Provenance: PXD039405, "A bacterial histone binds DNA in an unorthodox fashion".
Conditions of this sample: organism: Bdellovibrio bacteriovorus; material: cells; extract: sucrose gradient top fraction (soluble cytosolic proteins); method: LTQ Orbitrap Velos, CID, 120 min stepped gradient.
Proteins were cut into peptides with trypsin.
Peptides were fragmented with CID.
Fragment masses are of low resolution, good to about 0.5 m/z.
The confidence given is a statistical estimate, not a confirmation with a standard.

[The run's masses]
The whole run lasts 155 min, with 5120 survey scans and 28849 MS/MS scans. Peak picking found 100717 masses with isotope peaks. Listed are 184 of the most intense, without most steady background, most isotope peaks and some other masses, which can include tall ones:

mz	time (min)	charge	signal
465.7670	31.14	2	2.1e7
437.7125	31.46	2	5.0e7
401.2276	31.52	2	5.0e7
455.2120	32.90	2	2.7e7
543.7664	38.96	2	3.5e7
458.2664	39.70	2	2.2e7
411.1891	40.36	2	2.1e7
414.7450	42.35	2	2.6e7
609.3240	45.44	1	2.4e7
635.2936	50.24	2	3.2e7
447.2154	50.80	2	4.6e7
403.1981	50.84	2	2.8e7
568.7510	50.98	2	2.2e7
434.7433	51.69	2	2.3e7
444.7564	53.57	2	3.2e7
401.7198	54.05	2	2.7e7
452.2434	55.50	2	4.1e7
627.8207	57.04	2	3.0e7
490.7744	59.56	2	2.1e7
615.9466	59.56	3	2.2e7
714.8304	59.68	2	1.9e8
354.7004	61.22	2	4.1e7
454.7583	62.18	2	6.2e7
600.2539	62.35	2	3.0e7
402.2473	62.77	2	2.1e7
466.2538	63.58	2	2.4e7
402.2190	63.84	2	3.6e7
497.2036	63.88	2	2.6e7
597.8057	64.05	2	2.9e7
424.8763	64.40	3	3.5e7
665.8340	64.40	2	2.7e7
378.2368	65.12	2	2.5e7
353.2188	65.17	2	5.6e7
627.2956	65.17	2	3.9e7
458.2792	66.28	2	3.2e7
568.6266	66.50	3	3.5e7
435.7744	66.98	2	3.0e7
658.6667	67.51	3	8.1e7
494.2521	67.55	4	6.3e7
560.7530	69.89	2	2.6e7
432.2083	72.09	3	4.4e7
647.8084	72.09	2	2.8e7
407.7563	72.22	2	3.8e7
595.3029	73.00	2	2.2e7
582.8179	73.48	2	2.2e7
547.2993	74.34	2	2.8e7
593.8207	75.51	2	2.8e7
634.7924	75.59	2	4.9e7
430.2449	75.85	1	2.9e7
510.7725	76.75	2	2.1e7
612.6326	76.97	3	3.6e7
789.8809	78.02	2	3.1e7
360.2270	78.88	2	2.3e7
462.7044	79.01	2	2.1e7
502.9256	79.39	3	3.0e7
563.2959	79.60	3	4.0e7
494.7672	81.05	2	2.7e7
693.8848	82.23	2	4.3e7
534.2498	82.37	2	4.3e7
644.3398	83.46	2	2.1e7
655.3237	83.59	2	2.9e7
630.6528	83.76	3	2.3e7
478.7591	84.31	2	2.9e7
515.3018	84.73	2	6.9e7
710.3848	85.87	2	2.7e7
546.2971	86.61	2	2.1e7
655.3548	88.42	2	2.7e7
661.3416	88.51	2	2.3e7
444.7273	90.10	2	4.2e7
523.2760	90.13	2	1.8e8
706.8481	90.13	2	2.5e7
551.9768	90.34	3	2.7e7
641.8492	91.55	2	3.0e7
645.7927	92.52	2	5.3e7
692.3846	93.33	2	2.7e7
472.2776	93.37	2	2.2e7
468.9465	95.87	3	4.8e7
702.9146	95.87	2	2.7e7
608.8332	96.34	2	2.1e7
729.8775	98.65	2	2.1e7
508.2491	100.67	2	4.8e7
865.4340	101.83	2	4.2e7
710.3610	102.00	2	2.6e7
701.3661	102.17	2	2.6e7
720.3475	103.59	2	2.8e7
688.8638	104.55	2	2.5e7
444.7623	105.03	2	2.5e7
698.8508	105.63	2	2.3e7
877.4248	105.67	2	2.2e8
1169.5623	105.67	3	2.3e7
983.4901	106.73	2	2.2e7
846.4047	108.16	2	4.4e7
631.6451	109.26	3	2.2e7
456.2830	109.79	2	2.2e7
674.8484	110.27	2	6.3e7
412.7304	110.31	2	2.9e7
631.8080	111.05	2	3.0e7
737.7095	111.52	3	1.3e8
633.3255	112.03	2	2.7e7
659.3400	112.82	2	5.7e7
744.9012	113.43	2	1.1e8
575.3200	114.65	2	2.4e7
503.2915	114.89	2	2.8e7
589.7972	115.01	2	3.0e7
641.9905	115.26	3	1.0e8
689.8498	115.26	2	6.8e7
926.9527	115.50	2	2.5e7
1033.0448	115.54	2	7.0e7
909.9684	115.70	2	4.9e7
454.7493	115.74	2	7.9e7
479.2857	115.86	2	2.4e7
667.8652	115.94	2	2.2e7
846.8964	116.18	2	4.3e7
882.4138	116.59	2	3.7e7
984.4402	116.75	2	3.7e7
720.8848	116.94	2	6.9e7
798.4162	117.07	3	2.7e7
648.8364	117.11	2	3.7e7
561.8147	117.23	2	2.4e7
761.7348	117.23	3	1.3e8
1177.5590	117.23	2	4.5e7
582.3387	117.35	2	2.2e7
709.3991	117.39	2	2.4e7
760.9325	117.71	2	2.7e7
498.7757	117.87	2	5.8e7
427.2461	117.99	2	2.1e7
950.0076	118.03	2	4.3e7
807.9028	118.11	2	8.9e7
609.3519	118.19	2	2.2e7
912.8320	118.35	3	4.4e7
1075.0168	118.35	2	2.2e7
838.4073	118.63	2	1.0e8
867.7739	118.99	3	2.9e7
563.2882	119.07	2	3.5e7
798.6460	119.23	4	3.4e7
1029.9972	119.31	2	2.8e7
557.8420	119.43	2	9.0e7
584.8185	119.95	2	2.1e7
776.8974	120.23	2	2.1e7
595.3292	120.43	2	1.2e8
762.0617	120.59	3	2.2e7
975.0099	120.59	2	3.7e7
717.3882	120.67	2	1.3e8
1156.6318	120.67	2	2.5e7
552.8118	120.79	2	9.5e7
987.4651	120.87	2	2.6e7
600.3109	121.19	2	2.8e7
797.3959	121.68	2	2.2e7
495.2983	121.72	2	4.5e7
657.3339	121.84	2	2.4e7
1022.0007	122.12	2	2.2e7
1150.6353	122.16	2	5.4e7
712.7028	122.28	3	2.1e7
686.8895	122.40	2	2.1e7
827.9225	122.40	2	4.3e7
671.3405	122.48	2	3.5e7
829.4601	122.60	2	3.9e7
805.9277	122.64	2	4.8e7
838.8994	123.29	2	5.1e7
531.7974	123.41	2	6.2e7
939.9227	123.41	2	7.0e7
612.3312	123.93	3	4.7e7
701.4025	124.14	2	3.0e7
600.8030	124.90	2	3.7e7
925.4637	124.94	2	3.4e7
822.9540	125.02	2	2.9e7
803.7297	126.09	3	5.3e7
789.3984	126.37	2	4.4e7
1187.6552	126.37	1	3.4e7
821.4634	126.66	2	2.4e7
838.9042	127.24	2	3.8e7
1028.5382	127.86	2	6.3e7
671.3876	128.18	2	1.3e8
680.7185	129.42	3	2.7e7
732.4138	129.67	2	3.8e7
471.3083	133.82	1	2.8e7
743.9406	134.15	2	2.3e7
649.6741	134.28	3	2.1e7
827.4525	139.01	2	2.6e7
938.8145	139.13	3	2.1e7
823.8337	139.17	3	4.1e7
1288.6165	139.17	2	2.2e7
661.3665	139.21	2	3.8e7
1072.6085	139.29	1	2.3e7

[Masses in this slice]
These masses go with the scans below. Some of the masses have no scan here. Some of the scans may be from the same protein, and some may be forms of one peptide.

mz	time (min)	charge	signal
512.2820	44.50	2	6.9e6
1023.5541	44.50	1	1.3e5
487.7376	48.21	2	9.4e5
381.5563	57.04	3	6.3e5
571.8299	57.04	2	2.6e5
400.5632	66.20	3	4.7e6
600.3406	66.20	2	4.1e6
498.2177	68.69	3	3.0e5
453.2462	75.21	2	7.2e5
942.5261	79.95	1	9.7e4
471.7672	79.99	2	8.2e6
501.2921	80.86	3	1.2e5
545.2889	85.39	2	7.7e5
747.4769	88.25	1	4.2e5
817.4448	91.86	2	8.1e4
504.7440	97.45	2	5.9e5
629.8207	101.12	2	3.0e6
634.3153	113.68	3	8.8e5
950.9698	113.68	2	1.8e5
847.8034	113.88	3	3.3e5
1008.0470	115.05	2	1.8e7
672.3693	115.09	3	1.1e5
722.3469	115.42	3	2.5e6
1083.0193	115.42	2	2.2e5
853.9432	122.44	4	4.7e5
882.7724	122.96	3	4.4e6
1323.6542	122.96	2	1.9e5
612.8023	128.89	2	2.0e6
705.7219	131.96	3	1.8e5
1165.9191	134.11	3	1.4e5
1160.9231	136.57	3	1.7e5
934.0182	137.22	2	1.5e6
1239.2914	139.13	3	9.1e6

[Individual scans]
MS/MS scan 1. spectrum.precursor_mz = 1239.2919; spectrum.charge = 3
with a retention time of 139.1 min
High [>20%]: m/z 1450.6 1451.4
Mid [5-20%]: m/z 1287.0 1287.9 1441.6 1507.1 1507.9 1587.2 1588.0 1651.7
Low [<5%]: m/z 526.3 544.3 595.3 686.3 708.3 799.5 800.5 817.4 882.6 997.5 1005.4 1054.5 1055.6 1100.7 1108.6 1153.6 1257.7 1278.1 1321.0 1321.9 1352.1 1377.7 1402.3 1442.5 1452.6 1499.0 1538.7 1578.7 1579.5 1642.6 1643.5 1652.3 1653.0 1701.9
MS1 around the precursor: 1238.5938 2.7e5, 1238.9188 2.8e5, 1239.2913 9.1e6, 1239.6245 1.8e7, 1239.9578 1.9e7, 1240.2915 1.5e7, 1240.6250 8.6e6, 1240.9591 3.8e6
Suggested sequence: SVEVEC[Carbamidomethyl]LPTEIPEFFTADISNLAVGDALHVSDIK (high)
What each peak is: 817.4 [b7] | 1054.5 [y10] | 1055.6 [y10 13C] | 1287.0 [y24²⁺] | 1450.6 [y27²⁺] | 1507.1 [y28²⁺] | 1587.2 [y29²⁺] | 1651.7 [y16 or y30²⁺]

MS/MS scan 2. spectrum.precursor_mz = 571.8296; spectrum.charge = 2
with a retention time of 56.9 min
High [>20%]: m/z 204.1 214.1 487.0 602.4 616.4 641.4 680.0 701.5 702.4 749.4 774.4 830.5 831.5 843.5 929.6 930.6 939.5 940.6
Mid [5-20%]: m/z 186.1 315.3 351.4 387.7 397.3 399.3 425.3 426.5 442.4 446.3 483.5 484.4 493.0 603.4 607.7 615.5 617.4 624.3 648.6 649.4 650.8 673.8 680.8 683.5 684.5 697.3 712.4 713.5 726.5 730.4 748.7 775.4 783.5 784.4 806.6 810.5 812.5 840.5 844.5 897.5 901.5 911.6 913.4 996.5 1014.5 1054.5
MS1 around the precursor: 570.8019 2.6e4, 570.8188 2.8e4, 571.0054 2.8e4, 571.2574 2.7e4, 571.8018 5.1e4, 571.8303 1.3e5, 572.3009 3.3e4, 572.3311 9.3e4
Suggested sequence: VNVEVRLEGK (very high)
What each peak is: 186.1 [a2 or y2-H2O] | 204.1 [y2] | 214.1 [b2] | 351.4 [y6²⁺] | 425.3 [b4-NH3] | 442.4 [b4] | 446.3 [y4] | 602.4 [y5] | 603.4 [y5 13C] | 683.5 [y6-H2O] | 701.5 [y6] | 702.4 [y6 13C] | 810.5 [b7] | 812.5 [y7-H2O] | 830.5 [y7] | 831.5 [y7 13C] | 929.6 [y8] | 930.6 [y8 13C] | 939.5 [b8] | 940.6 [b8 13C] | 996.5 [b9]

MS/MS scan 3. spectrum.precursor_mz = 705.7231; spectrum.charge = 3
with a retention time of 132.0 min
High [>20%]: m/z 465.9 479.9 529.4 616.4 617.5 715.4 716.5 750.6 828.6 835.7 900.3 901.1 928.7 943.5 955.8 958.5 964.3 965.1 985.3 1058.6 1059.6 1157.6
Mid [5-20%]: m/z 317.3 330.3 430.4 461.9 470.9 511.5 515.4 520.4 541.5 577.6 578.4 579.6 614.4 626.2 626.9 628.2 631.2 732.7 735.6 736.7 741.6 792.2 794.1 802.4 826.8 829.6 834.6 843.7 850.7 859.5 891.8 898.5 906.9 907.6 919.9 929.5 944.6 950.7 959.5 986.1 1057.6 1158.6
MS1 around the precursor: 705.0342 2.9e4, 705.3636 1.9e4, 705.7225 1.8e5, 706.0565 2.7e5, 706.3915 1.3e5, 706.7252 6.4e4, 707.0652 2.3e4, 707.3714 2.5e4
Suggested sequence: STQESLRGVVDDLVWLGLK (very high)
What each peak is: 317.3 [y3] | 430.4 [y4 or b8²⁺] | 470.9 [b9-H2O²⁺] | 479.9 [b9²⁺] | 520.4 [b10-H2O²⁺] | 529.4 [b10²⁺] | 579.6 [y10²⁺] | 616.4 [y5] | 617.5 [y5 13C] | 628.2 [b6-H2O] | 715.4 [y6] | 716.5 [y6 13C] | 735.6 [y13²⁺] | 741.6 [b14-H2O²⁺] | 750.6 [b14²⁺] | 792.2 [y14²⁺] | 802.4 [b7] | 828.6 [y7] | 829.6 [y7 13C] | 834.6 [b15-H2O²⁺] | 835.7 [y15²⁺] | 843.7 [b15²⁺] | 859.5 [b8] | 900.3 [y16²⁺ or b16²⁺] | 928.7 [b17²⁺] | 943.5 [y8] | 944.6 [y8 13C] | 958.5 [b9] | 959.5 [b9 13C] | 964.3 [y17²⁺] | 985.3 [b18²⁺] | 1057.6 [b10] | 1058.6 [y9] | 1059.6 [y9 13C] | 1157.6 [y10] | 1158.6 [y10 13C]

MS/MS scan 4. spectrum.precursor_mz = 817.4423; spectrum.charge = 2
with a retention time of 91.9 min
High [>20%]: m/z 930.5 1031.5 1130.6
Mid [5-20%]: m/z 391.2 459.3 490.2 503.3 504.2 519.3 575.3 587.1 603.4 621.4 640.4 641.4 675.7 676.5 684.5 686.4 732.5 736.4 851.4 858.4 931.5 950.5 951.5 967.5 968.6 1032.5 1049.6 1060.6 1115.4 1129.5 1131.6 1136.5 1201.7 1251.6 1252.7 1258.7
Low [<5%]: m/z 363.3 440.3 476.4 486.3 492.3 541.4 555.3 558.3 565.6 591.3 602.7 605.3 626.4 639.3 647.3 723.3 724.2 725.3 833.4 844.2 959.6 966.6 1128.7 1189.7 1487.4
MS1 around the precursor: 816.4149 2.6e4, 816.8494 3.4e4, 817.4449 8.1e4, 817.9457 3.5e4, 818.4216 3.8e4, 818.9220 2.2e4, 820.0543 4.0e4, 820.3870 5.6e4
Suggested sequence: VIYGAVTPTNVSVGEK (very high)
What each peak is: 486.3 [b5-H2O] | 504.2 [b5] | 519.3 [y5] | 575.3 [a6] | 603.4 [b6] | 676.5 [a7] | 686.4 [b7-H2O] | 732.5 [y7] | 833.4 [y8] | 930.5 [y9] | 931.5 [y9 13C] | 1031.5 [y10] | 1032.5 [y10 13C] | 1130.6 [y11] | 1131.6 [y11 13C] | 1201.7 [y12] | 1258.7 [y13]

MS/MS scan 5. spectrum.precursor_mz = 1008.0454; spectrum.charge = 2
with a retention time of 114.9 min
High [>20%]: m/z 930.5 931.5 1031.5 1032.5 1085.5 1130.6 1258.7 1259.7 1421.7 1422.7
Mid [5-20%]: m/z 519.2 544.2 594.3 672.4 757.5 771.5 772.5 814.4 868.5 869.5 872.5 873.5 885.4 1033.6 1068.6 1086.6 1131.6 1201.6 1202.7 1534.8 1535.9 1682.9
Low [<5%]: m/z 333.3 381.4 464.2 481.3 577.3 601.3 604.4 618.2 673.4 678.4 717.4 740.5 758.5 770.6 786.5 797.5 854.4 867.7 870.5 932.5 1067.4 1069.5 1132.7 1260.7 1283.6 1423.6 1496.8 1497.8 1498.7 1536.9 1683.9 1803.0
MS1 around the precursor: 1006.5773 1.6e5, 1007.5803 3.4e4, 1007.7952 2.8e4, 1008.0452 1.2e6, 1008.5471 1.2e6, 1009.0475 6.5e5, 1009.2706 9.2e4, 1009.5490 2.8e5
Against scan 4, the neutral mass is about 381.21 Da heavier. The peaks in common include that scan's y5, y9, y10, y11, y12 and y13. Shifted by that mass: scan 4's b5 to 885.4 (b9 here).
Suggested sequence: NVPAVIYGAVTPTNVSVGEK (very high)
What each peak is: 333.3 [y3] | 464.2 [b5-NH3] | 481.3 [b5] | 519.2 [y5] | 577.3 [b6-NH3] | 594.3 [b6] | 618.2 [y6] | 740.5 [b7-NH3] | 757.5 [b7] | 758.5 [b7 13C] | 786.5 [a8] | 797.5 [b8-NH3] | 814.4 [b8] | 868.5 [b9-NH3] | 869.5 [b9-NH3 13C] | 885.4 [b9] | 930.5 [y9] | 931.5 [y9 13C] | 1031.5 [y10] | 1032.5 [y10 13C] | 1068.6 [b11-NH3] | 1069.5 [b11-NH3 13C] | 1085.5 [b11] | 1086.6 [b11 13C] | 1130.6 [y11] | 1131.6 [y11 13C] | 1201.6 [y12] | 1202.7 [y12 13C] | 1258.7 [y13] | 1259.7 [y13 13C] | 1283.6 [b13] | 1421.7 [y14] | 1422.7 [y14 13C] | 1496.8 [b15] | 1497.8 [b15 13C] | 1534.8 [y15] | 1535.9 [y15 13C] | 1682.9 [b17] | 1683.9 [b17 13C]

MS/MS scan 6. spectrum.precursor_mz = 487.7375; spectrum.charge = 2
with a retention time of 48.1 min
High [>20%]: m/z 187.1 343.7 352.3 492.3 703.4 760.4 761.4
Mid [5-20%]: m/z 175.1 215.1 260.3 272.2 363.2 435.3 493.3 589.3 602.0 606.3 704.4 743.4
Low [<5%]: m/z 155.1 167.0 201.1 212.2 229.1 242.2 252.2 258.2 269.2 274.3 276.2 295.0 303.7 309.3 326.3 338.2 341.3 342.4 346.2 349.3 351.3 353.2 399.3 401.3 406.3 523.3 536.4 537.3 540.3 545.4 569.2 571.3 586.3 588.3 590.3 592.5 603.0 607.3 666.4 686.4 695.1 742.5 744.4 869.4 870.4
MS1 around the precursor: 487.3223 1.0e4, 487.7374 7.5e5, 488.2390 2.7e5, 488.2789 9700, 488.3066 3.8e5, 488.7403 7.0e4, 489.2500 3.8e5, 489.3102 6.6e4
Suggested sequence: DVGPNGPYR (very high)
What each peak is: 175.1 [y1] | 187.1 [a2] | 215.1 [b2] | 272.2 [b3] | 303.7 [y5²⁺] | 338.2 [y2] | 352.3 [y6²⁺] | 435.3 [y3] | 492.3 [y4] | 493.3 [y4 13C] | 540.3 [b6] | 588.3 [y5-H2O] | 589.3 [y5-NH3] | 590.3 [y5-NH3 13C] | 606.3 [y5] | 607.3 [y5 13C] | 686.4 [y6-NH3] | 703.4 [y6] | 704.4 [y6 13C] | 743.4 [y7-NH3] | 744.4 [y7-NH3 13C] | 760.4 [y7] | 761.4 [y7 13C]

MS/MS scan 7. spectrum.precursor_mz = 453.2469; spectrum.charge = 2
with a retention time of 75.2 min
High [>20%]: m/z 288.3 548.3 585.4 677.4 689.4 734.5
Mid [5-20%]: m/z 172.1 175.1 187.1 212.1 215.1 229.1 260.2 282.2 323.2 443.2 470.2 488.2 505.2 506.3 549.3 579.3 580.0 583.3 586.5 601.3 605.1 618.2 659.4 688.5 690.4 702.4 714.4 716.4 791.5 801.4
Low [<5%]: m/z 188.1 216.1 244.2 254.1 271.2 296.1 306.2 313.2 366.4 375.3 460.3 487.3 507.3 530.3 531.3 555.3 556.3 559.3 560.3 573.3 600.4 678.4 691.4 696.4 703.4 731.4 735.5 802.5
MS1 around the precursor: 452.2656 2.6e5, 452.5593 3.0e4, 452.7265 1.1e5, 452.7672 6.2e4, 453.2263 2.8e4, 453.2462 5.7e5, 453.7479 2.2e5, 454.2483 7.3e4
Suggested sequence: NGGEFILR (very high)
What each peak is: 172.1 [b2] | 175.1 [y1] | 212.1 [b3-NH3] | 229.1 [b3] | 271.2 [y2-NH3] | 288.3 [y2] | 487.3 [b5-H2O] | 488.2 [b5-NH3] | 505.2 [b5] | 548.3 [y4] | 549.3 [y4 13C] | 600.4 [b6-H2O] | 601.3 [b6-NH3] | 618.2 [b6] | 659.4 [y5-H2O] | 677.4 [y5] | 678.4 [y5 13C] | 714.4 [b7-NH3] | 716.4 [y6-H2O] | 731.4 [b7] | 734.5 [y6] | 735.5 [y6 13C] | 791.5 [y7]

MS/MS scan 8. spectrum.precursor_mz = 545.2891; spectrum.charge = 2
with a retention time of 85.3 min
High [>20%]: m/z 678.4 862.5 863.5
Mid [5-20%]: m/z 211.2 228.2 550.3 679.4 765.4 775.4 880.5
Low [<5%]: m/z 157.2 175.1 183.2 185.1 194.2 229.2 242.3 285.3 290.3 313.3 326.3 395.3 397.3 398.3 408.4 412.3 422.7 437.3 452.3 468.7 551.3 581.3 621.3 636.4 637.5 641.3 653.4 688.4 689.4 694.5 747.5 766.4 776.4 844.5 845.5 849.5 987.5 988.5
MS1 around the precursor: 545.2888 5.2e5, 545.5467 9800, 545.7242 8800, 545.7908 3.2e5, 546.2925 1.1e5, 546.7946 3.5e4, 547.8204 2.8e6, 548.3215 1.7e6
Suggested sequence: LNPSGAIFDR (very high)
What each peak is: 175.1 [y1] | 211.2 [b2-NH3] | 228.2 [b2] | 437.3 [y3] | 452.3 [b5-NH3] | 550.3 [y4] | 551.3 [y4 13C] | 621.3 [y5] | 636.4 [b7-NH3] | 653.4 [b7] | 678.4 [y6] | 679.4 [y6 13C] | 765.4 [y7] | 766.4 [y7 13C] | 844.5 [y8-H2O] | 862.5 [y8] | 863.5 [y8 13C]

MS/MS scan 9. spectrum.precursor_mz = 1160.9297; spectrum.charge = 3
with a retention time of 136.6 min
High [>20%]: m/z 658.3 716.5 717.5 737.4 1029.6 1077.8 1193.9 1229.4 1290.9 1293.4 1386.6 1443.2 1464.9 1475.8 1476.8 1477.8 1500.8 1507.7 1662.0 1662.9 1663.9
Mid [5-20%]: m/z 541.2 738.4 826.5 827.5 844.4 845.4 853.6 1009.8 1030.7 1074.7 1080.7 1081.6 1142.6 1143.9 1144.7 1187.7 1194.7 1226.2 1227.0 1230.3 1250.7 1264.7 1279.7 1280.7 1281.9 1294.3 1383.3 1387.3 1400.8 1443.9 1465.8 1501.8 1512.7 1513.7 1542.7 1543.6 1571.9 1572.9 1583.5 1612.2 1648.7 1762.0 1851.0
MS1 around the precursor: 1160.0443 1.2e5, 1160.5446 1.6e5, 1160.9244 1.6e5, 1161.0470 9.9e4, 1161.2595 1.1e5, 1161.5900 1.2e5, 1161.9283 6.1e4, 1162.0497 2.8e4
Suggested sequence: ALPNAELWQAVAPFLAREN[Deamidated]MDLPTDPAWQSK (moderate); else ALPNAELWQAVAPFLARENMDLPTDPAWQSK isolated at M+1 (very low); else ALPNAELWQ[Deamidated]AVAPFLARENMDLPTDPAWQSK (very low)
The extra dalton could be deamidation or an isotope peak.
What each peak is, taking the likeliest candidate: 716.5 [y6] | 717.5 [y6 13C] | 1029.6 [y9] | 1030.7 [y9 13C] | 1142.6 [y10] | 1144.7 [y20²⁺] | 1193.9 [b11] | 1227.0 [b22²⁺] | 1229.4 [y22²⁺] | 1264.7 [b12] | 1293.4 [y23²⁺] | 1383.3 [b25²⁺] | 1386.6 [y24²⁺] | 1443.2 [y25²⁺] | 1507.7 [y26²⁺]

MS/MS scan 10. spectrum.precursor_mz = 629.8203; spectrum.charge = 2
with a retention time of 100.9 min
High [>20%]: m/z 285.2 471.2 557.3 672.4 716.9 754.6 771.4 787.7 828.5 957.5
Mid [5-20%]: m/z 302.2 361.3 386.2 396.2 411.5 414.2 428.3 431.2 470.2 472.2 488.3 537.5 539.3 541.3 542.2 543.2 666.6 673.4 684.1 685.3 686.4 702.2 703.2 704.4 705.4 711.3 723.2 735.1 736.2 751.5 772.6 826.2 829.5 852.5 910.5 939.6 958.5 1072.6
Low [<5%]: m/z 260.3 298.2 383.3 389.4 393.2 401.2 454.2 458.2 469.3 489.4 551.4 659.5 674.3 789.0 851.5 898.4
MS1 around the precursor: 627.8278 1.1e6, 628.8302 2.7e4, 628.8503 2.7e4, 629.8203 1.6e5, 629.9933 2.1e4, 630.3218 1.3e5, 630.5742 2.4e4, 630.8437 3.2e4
Suggested sequence: WDEGVDPVTLK (very high)
What each peak is: 260.3 [y2] | 302.2 [b2] | 361.3 [y3] | 431.2 [b3] | 488.3 [b4] | 539.3 [y5-H2O] | 557.3 [y5] | 672.4 [y6] | 673.4 [y6 13C] | 702.2 [b6] | 703.2 [b6 13C] | 771.4 [y7] | 772.6 [y7 13C] | 828.5 [y8] | 829.5 [y8 13C] | 898.4 [b8] | 939.6 [y9-H2O] | 957.5 [y9] | 958.5 [y9 13C] | 1072.6 [y10]

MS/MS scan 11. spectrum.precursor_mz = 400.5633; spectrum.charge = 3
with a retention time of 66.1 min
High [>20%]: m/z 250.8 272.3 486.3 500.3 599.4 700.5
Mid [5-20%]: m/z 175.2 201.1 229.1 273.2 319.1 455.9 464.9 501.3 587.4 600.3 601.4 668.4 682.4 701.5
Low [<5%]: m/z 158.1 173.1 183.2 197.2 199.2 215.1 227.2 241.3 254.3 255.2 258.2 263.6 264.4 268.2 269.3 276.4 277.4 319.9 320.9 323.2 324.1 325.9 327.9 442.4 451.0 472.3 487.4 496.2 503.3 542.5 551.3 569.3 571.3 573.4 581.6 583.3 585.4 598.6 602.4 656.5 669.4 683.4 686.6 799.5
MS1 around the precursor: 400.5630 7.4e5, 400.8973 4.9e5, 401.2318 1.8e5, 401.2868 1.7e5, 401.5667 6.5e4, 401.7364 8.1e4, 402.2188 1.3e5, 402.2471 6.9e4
Suggested sequence: TRIDLTVEPR (very high)
What each peak is: 175.2 [y1] | 201.1 [y3²⁺] | 250.8 [y4²⁺] | 255.2 [y2-NH3] | 258.2 [b2] | 272.3 [y2] | 455.9 [b8-H2O²⁺] | 464.9 [b8²⁺] | 486.3 [b4] | 487.4 [b4 13C] | 500.3 [y4] | 501.3 [y4 13C] | 599.4 [b5] | 600.3 [b5 13C] | 682.4 [b6-H2O] | 700.5 [b6] | 701.5 [b6 13C] | 799.5 [b7]

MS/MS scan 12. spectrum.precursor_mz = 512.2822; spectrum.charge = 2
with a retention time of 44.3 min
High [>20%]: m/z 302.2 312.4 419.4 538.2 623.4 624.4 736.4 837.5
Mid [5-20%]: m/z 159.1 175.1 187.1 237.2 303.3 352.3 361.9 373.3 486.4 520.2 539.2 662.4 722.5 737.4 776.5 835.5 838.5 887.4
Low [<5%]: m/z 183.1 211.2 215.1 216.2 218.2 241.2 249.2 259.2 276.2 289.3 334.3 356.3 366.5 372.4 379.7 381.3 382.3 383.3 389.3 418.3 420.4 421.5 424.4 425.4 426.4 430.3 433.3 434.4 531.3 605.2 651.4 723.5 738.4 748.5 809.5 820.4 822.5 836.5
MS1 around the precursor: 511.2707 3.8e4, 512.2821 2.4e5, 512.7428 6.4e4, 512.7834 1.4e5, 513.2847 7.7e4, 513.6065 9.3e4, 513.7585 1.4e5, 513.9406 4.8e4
Suggested sequence: SVDVHPLTR (very high)
What each peak is: 159.1 [a2] | 175.1 [y1] | 187.1 [b2] | 259.2 [y2-NH3] | 276.2 [y2] | 302.2 [b3] | 312.4 [y5²⁺] | 361.9 [y6²⁺] | 373.3 [a4] | 383.3 [b4-H2O] | 389.3 [y3] | 419.4 [y7²⁺] | 486.4 [y4] | 520.2 [b5-H2O] | 538.2 [b5] | 539.2 [b5 13C] | 623.4 [y5] | 624.4 [y5 13C] | 722.5 [y6] | 723.5 [y6 13C] | 748.5 [b7] | 820.4 [y7-NH3] | 837.5 [y7] | 838.5 [y7 13C]

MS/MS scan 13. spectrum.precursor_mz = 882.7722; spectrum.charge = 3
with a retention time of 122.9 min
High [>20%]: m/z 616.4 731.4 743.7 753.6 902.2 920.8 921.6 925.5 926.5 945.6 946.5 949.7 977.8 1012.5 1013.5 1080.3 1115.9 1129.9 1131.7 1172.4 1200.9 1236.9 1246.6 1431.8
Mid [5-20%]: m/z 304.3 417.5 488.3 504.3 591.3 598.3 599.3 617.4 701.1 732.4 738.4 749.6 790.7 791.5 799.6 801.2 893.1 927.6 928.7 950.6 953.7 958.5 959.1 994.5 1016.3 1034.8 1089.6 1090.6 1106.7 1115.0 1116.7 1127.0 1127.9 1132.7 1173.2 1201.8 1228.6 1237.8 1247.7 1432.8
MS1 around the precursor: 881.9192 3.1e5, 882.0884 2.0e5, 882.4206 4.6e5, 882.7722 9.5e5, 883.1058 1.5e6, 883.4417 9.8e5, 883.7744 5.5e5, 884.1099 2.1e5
Suggested sequence: AAAGSFAHLVSPYQDWTLDQALER (very high)
What each peak is: 304.3 [y2] | 488.3 [y4] | 598.3 [y5-H2O] | 599.3 [y5-NH3] | 616.4 [y5] | 617.4 [y5 13C] | 701.1 [b14²⁺] | 731.4 [y6] | 732.4 [y6 13C] | 749.6 [b15-H2O²⁺] | 893.1 [b17-H2O²⁺] | 902.2 [b17²⁺ or y15-H2O²⁺] | 925.5 [b10] | 926.5 [b10 13C] | 945.6 [y8] | 946.5 [y8 13C] | 949.7 [b18-H2O²⁺] | 958.5 [b18²⁺ or y16-H2O²⁺] | 994.5 [b11-H2O] | 1012.5 [b11] | 1013.5 [b11 13C] | 1016.3 [b19²⁺] | 1080.3 [b20²⁺] | 1106.7 [b21-H2O²⁺] | 1115.9 [b21²⁺] | 1131.7 [y9] | 1132.7 [y9 13C] | 1172.4 [b22²⁺] | 1228.6 [y10-H2O] | 1236.9 [b23²⁺] | 1246.6 [y10] | 1247.7 [y10 13C]

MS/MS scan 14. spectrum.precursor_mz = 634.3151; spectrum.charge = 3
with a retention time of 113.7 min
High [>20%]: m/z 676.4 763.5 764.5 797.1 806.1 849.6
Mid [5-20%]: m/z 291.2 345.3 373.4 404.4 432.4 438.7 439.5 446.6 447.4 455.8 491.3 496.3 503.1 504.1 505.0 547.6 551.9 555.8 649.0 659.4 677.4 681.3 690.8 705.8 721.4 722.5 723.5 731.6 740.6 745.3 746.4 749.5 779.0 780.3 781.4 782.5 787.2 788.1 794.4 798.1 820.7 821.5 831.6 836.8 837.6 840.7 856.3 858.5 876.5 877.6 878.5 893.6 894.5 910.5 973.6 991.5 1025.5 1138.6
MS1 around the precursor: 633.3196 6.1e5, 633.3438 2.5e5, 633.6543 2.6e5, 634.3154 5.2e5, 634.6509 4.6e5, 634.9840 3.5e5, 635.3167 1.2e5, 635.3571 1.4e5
Suggested sequence: KDTPSSFFDLSANSLSGK (very high)
What each peak is: 291.2 [y3] | 345.3 [b3] | 404.4 [y4] | 438.7 [y9²⁺] | 455.8 [b8²⁺] | 491.3 [y5] | 496.3 [y10²⁺] | 649.0 [b12²⁺] | 659.4 [y7-NH3] | 676.4 [y7] | 677.4 [y7 13C] | 705.8 [b13²⁺] | 721.4 [y14-H2O²⁺] | 740.6 [b14-H2O²⁺] | 745.3 [b7-H2O or y8-H2O] | 746.4 [y8-NH3 or b7-NH3] | 749.5 [b14²⁺] | 763.5 [y8] | 764.5 [y8 13C] | 779.0 [y15²⁺] | 797.1 [b15-H2O²⁺] | 806.1 [b15²⁺] | 840.7 [b16-H2O²⁺] | 849.6 [b16²⁺] | 858.5 [y9-H2O] | 876.5 [y9] | 910.5 [b8] | 973.6 [y10-H2O] | 991.5 [y10] | 1025.5 [b9] | 1138.6 [y11 or b10]

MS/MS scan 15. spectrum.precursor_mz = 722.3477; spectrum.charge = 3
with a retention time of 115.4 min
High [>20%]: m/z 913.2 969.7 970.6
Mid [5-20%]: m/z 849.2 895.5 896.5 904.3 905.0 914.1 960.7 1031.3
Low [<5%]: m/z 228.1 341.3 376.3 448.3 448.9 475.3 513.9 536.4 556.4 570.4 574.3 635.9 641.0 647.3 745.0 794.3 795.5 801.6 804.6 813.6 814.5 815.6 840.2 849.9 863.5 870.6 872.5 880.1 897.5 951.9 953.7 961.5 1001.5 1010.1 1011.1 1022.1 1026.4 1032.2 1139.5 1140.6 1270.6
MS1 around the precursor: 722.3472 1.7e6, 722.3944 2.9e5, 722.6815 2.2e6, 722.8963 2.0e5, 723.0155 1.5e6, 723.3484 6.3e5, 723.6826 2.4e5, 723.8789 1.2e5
Suggested sequence: NLLQAHPSDYMTEEEFLK (very high)
What each peak is: 341.3 [b3] | 570.4 [b10²⁺] | 635.9 [b11²⁺] | 745.0 [y12²⁺] | 794.3 [y6] | 795.5 [y6 13C] | 813.6 [y13²⁺] | 849.2 [y14²⁺] | 895.5 [y7] | 896.5 [y7 13C] | 904.3 [y15-NH3²⁺ or y15-H2O²⁺] | 913.2 [y15²⁺] | 960.7 [y16-H2O²⁺ or y16-NH3²⁺] | 969.7 [y16²⁺] | 1010.1 [b17²⁺] | 1026.4 [y8] | 1139.5 [b10] | 1140.6 [b10 13C] | 1270.6 [b11]

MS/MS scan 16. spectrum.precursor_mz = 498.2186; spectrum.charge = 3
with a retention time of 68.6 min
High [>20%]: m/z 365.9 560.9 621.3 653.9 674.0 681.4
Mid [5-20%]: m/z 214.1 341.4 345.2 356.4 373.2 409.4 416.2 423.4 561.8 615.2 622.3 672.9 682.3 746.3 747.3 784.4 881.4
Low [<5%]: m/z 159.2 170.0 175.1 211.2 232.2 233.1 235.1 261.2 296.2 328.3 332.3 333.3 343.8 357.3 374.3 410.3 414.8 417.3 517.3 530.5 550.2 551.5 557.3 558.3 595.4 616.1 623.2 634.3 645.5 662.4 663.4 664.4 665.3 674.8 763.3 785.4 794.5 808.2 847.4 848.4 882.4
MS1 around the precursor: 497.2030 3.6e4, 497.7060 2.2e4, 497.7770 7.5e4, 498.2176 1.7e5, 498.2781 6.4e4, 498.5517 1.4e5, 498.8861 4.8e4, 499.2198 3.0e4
Suggested sequence: no confident match

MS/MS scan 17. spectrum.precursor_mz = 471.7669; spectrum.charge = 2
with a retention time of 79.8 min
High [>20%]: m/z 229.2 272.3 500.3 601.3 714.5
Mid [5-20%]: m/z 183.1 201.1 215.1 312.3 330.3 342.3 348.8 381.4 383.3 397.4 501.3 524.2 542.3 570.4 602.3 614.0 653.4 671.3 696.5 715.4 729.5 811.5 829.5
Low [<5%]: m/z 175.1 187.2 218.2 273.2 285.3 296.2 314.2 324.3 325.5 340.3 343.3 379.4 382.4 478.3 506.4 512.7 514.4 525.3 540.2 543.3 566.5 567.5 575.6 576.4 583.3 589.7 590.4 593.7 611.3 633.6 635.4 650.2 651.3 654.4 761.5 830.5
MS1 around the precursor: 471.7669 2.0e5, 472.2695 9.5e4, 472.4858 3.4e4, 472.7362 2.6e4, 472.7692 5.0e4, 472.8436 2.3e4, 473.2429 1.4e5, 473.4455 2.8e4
Against scan 11, the neutral mass is about 257.15 Da lighter. Shared peaks include that scan's y1, y2 and y4. Moved by the same mass: scan 11's b4 to 229.2 (b2 here), b5 to 342.3 (b3 here), b7 to 542.3 (b5 here).
Suggested sequence: IDLTVEPR (very high)
What each peak is: 175.1 [y1] | 201.1 [a2] | 229.2 [b2] | 272.3 [y2] | 314.2 [a3] | 324.3 [b3-H2O] | 342.3 [b3] | 348.8 [y6-H2O²⁺] | 383.3 [y3-H2O] | 500.3 [y4] | 501.3 [y4 13C] | 542.3 [b5] | 543.3 [b5 13C] | 583.3 [y5-H2O] | 601.3 [y5] | 602.3 [y5 13C] | 653.4 [b6-H2O] | 654.4 [b6-H2O 13C] | 671.3 [b6] | 696.5 [y6-H2O] | 714.5 [y6] | 715.4 [y6 13C] | 811.5 [y7-H2O] | 829.5 [y7] | 830.5 [y7 13C]

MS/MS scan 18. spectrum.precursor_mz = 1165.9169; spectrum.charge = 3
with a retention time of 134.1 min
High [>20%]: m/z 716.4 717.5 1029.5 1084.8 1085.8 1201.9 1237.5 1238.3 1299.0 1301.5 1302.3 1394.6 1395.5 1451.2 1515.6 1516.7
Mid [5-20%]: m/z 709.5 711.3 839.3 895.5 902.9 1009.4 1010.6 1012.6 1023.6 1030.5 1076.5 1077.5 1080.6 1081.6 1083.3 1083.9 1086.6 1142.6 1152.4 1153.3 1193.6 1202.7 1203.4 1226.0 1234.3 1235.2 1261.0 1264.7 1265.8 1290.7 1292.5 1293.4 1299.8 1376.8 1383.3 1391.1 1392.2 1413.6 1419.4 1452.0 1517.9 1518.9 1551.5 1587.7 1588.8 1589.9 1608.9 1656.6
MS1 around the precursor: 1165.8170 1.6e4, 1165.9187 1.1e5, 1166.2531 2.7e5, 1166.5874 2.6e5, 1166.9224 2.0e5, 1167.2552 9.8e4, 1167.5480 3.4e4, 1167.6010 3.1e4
Suggested sequence: ALPNAELWQAVAPFLARENM[Oxidation]DLPTDPAWQSK (high)
What each peak is: 709.5 [b7] | 716.4 [y6] | 717.5 [y6 13C] | 895.5 [b8] | 902.9 [y15²⁺] | 1012.6 [y9-NH3] | 1023.6 [b9] | 1029.5 [y9] | 1030.5 [y9 13C] | 1076.5 [b10-H2O] | 1142.6 [y10] | 1152.4 [y20²⁺] | 1193.6 [b11] | 1201.9 [y21²⁺] | 1234.3 [b22²⁺] | 1237.5 [y22²⁺] | 1264.7 [b12] | 1265.8 [b12 13C] | 1301.5 [y23²⁺] | 1391.1 [b25²⁺] | 1394.6 [y24²⁺] | 1451.2 [y25²⁺] | 1515.6 [y26²⁺] | 1656.6 [y29²⁺]

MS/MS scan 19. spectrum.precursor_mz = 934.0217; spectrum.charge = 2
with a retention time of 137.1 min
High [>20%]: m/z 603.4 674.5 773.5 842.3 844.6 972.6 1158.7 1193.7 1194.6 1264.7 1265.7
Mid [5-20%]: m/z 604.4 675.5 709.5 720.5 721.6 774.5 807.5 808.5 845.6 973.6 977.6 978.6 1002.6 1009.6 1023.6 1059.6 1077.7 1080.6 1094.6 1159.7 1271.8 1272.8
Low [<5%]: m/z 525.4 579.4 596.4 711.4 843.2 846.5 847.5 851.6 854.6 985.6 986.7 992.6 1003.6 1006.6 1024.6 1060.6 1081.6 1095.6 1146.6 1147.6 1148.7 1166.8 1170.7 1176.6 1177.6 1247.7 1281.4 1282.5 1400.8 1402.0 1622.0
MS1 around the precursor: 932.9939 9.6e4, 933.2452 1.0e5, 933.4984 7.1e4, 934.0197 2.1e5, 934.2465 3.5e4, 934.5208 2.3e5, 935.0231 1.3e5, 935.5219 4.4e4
Against scan 18, this peptide measures about 1628.70 Da lighter. The peaks in common include scan 18's b7, b9, b11 and b12. Moved by the same mass, divided by the ion's charge: that scan's y29²⁺ to 842.3 (y15²⁺ here).
Suggested sequence: ALPNAELWQAVAPFLAR (very high)
What each peak is: 579.4 [b6-NH3] | 596.4 [b6] | 603.4 [y5] | 604.4 [y5 13C] | 674.5 [y6] | 675.5 [y6 13C] | 709.5 [b7] | 773.5 [y7] | 774.5 [y7 13C] | 842.3 [y15²⁺] | 844.6 [y8] | 845.6 [y8 13C] | 972.6 [y9] | 973.6 [y9 13C] | 1006.6 [b9-NH3] | 1023.6 [b9] | 1024.6 [b9 13C] | 1077.7 [b10-NH3] | 1094.6 [b10] | 1095.6 [b10 13C] | 1158.7 [y10] | 1159.7 [y10 13C] | 1176.6 [b11-NH3] | 1177.6 [b11-NH3 13C] | 1193.7 [b11] | 1194.6 [b11 13C] | 1247.7 [b12-NH3] | 1264.7 [b12] | 1265.7 [b12 13C] | 1271.8 [y11] | 1272.8 [y11 13C] | 1400.8 [y12] | 1402.0 [y12 13C] | 1622.0 [b15]

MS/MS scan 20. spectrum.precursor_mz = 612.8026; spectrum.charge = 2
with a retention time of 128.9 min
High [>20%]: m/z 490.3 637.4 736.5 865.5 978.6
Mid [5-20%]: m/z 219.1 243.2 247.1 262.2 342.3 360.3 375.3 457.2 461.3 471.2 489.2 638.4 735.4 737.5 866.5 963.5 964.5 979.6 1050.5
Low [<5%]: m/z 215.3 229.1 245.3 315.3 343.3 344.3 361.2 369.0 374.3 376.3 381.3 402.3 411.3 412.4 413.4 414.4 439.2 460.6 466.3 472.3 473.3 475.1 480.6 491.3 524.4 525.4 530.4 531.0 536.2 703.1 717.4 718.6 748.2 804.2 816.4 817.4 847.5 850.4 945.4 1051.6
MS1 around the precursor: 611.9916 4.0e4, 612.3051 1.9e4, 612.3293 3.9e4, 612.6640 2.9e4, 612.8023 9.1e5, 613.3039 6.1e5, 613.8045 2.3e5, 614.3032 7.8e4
Suggested sequence: DMLEVFDISR (very high)
What each peak is: 219.1 [a2] | 247.1 [b2] | 262.2 [y2] | 342.3 [b3-H2O] | 360.3 [b3] | 361.2 [b3 13C] | 375.3 [y3] | 376.3 [y3 13C] | 461.3 [a4] | 471.2 [b4-H2O] | 489.2 [b4] | 490.3 [y4] | 491.3 [y4 13C] | 637.4 [y5] | 638.4 [y5 13C] | 735.4 [b6] | 736.5 [y6] | 737.5 [y6 13C] | 850.4 [b7] | 865.5 [y7] | 866.5 [y7 13C] | 963.5 [b8] | 964.5 [b8 13C] | 978.6 [y8] | 979.6 [y8 13C] | 1050.5 [b9] | 1051.6 [b9 13C]

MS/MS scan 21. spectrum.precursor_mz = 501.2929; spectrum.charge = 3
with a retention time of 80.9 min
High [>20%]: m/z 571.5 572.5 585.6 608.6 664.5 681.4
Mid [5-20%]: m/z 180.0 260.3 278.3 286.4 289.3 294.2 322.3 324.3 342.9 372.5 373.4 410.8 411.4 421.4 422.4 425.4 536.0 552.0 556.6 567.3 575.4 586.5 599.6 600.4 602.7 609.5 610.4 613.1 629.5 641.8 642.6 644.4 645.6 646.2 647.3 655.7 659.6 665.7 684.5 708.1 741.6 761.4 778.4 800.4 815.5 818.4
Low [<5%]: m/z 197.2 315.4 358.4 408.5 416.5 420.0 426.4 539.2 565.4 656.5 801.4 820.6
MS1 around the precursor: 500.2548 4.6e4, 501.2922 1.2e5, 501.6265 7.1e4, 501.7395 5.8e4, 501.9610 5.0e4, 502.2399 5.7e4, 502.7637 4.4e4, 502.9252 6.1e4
Suggested sequence: SSDK[Carbamidomethyl]TANGIVVLIK (moderate); else SSD[Carbamidomethyl]KTANGIVVLIK (very low)
Too few site-determining ions to place the modification firmly.
What each peak is, taking the likeliest candidate: 260.3 [y2] | 342.9 [y6²⁺] | 373.4 [y3] | 565.4 [b11²⁺] | 571.5 [y5] | 572.5 [y5 13C] | 647.3 [b6] | 664.5 [y12²⁺] | 684.5 [y6] | 708.1 [y13²⁺] | 741.6 [y7] | 761.4 [b7] | 800.4 [b8-H2O] | 818.4 [b8]

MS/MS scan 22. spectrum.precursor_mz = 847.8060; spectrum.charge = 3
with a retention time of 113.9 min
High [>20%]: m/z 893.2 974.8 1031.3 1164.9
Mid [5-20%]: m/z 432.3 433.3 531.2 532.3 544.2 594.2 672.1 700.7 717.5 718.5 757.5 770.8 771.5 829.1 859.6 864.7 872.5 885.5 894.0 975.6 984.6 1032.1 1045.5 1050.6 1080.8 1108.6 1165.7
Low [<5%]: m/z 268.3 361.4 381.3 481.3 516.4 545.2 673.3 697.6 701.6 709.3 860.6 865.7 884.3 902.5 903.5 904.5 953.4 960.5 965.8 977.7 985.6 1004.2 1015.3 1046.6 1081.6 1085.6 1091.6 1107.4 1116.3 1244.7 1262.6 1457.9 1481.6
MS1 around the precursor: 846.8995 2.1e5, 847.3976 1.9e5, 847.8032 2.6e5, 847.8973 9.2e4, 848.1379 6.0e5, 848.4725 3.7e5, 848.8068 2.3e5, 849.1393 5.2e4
Compared with scan 5, the neutral mass is about 526.32 Da heavier. The peaks in common include scan 5's b5, b6, b7, b9 and b11. Shifted by that mass: that scan's y3 to 859.6 (y7 here), y5 to 1045.5 (y9 here).
Suggested sequence: NVPAVIYGAVTPTNVSVGEK[Carbamidomethyl]EIVK (low); else NVPAVIYGAVTPTNVSVGEKEIVK[Carbamidomethyl] (very low); else NVPAVIYGAVTPTNVSVGEKE[Carbamidomethyl]IVK (very low)
Too few site-determining ions to place the modification firmly.
What each peak is, taking the likeliest candidate: 481.3 [b5] | 594.2 [b6] | 757.5 [b7] | 829.1 [y15²⁺] | 859.6 [y7] | 860.6 [y7 13C] | 864.7 [y16²⁺] | 885.5 [b9] | 893.2 [y17²⁺] | 974.8 [y18²⁺] | 984.6 [b10] | 985.6 [b10 13C] | 1031.3 [y19²⁺] | 1045.5 [y9] | 1046.6 [y9 13C] | 1080.8 [y20²⁺] | 1085.6 [b11] | 1116.3 [y21²⁺] | 1164.9 [y22²⁺] | 1165.7 [b12-NH3]

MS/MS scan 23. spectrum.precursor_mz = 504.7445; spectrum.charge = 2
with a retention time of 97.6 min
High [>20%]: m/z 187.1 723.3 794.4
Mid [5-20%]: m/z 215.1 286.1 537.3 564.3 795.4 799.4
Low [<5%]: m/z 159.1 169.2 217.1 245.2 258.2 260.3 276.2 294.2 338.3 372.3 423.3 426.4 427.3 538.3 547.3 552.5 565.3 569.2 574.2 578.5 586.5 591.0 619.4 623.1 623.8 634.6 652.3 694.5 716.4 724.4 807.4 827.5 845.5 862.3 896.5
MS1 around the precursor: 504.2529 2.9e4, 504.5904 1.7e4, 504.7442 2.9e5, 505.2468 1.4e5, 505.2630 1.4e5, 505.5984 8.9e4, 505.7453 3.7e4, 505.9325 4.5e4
Suggested sequence: DVAWNFEK (very high)
What each peak is: 187.1 [a2] | 215.1 [b2] | 286.1 [b3] | 423.3 [y3] | 537.3 [y4] | 538.3 [y4 13C] | 723.3 [y5] | 724.4 [y5 13C] | 794.4 [y6] | 795.4 [y6 13C] | 862.3 [b7]

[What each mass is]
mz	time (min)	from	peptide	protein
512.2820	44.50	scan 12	SVDVHPLTR	rplY
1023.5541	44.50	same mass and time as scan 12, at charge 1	SVDVHPLTR	rplY
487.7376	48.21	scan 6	DVGPNGPYR	gltX
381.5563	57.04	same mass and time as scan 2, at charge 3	VNVEVRLEGK	rplY
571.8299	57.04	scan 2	VNVEVRLEGK	rplY
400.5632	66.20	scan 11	TRIDLTVEPR	rplY
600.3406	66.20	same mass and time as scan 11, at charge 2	TRIDLTVEPR	rplY
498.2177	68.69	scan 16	unassigned	-
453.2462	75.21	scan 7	NGGEFILR	gltX
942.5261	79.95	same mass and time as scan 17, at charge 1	IDLTVEPR	rplY
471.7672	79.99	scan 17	IDLTVEPR	rplY
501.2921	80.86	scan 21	SSDK[Carbamidomethyl]TANGIVVLIK (uncertain)	rplY, if the peptide is right
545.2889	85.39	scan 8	LNPSGAIFDR	gltX
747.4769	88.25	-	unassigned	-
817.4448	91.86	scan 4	VIYGAVTPTNVSVGEK	rplY
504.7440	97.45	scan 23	DVAWNFEK	bsaA
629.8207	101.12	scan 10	WDEGVDPVTLK	gltX
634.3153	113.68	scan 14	KDTPSSFFDLSANSLSGK	bsaA
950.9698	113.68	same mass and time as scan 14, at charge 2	KDTPSSFFDLSANSLSGK	bsaA
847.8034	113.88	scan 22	NVPAVIYGAVTPTNVSVGEK[Carbamidomethyl]EIVK (uncertain)	rplY, if the peptide is right
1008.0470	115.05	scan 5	NVPAVIYGAVTPTNVSVGEK	rplY
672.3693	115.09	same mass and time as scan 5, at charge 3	NVPAVIYGAVTPTNVSVGEK	rplY
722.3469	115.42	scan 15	NLLQAHPSDYMTEEEFLK	gltX
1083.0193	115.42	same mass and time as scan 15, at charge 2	NLLQAHPSDYMTEEEFLK	gltX
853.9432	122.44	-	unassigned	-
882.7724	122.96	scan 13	AAAGSFAHLVSPYQDWTLDQALER	gltX
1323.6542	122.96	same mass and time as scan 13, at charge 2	AAAGSFAHLVSPYQDWTLDQALER	gltX
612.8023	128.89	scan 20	DMLEVFDISR	gltX
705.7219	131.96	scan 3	STQESLRGVVDDLVWLGLK	gltX
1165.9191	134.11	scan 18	ALPNAELWQAVAPFLARENM[Oxidation]DLPTDPAWQSK	gltX
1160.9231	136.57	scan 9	ALPNAELWQAVAPFLAREN[Deamidated]MDLPTDPAWQSK (uncertain)	gltX
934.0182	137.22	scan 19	ALPNAELWQAVAPFLAR	gltX
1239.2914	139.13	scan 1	SVEVEC[Carbamidomethyl]LPTEIPEFFTADISNLAVGDALHVSDIK	rplY

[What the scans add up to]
- Scans 1, 2, 4, 5, 11, 12 and 17: 7 peptides of Large ribosomal subunit protein bL25 (rplY, Q6MJR4). These scans cover residues 3-12, 27-46, 79-87, 105-114 and 130-163 of its 212 residues. Scans 21 and 22 may belong here too.
- Scans 3, 6, 7, 8, 9, 10, 13, 15, 18, 19 and 20: 10 peptides of Glutamate--tRNA ligase (gltX, Q6MKR6). These scans cover residues 39-46, 55-93, 129-152, 304-323, 336-366 and 417-434 of its 490 residues.
- Scans 14 and 23: 2 peptides of Glutathione peroxidase (bsaA, Q6MLR0). These scans cover residues 53-70 and 175-182 of its 218 residues.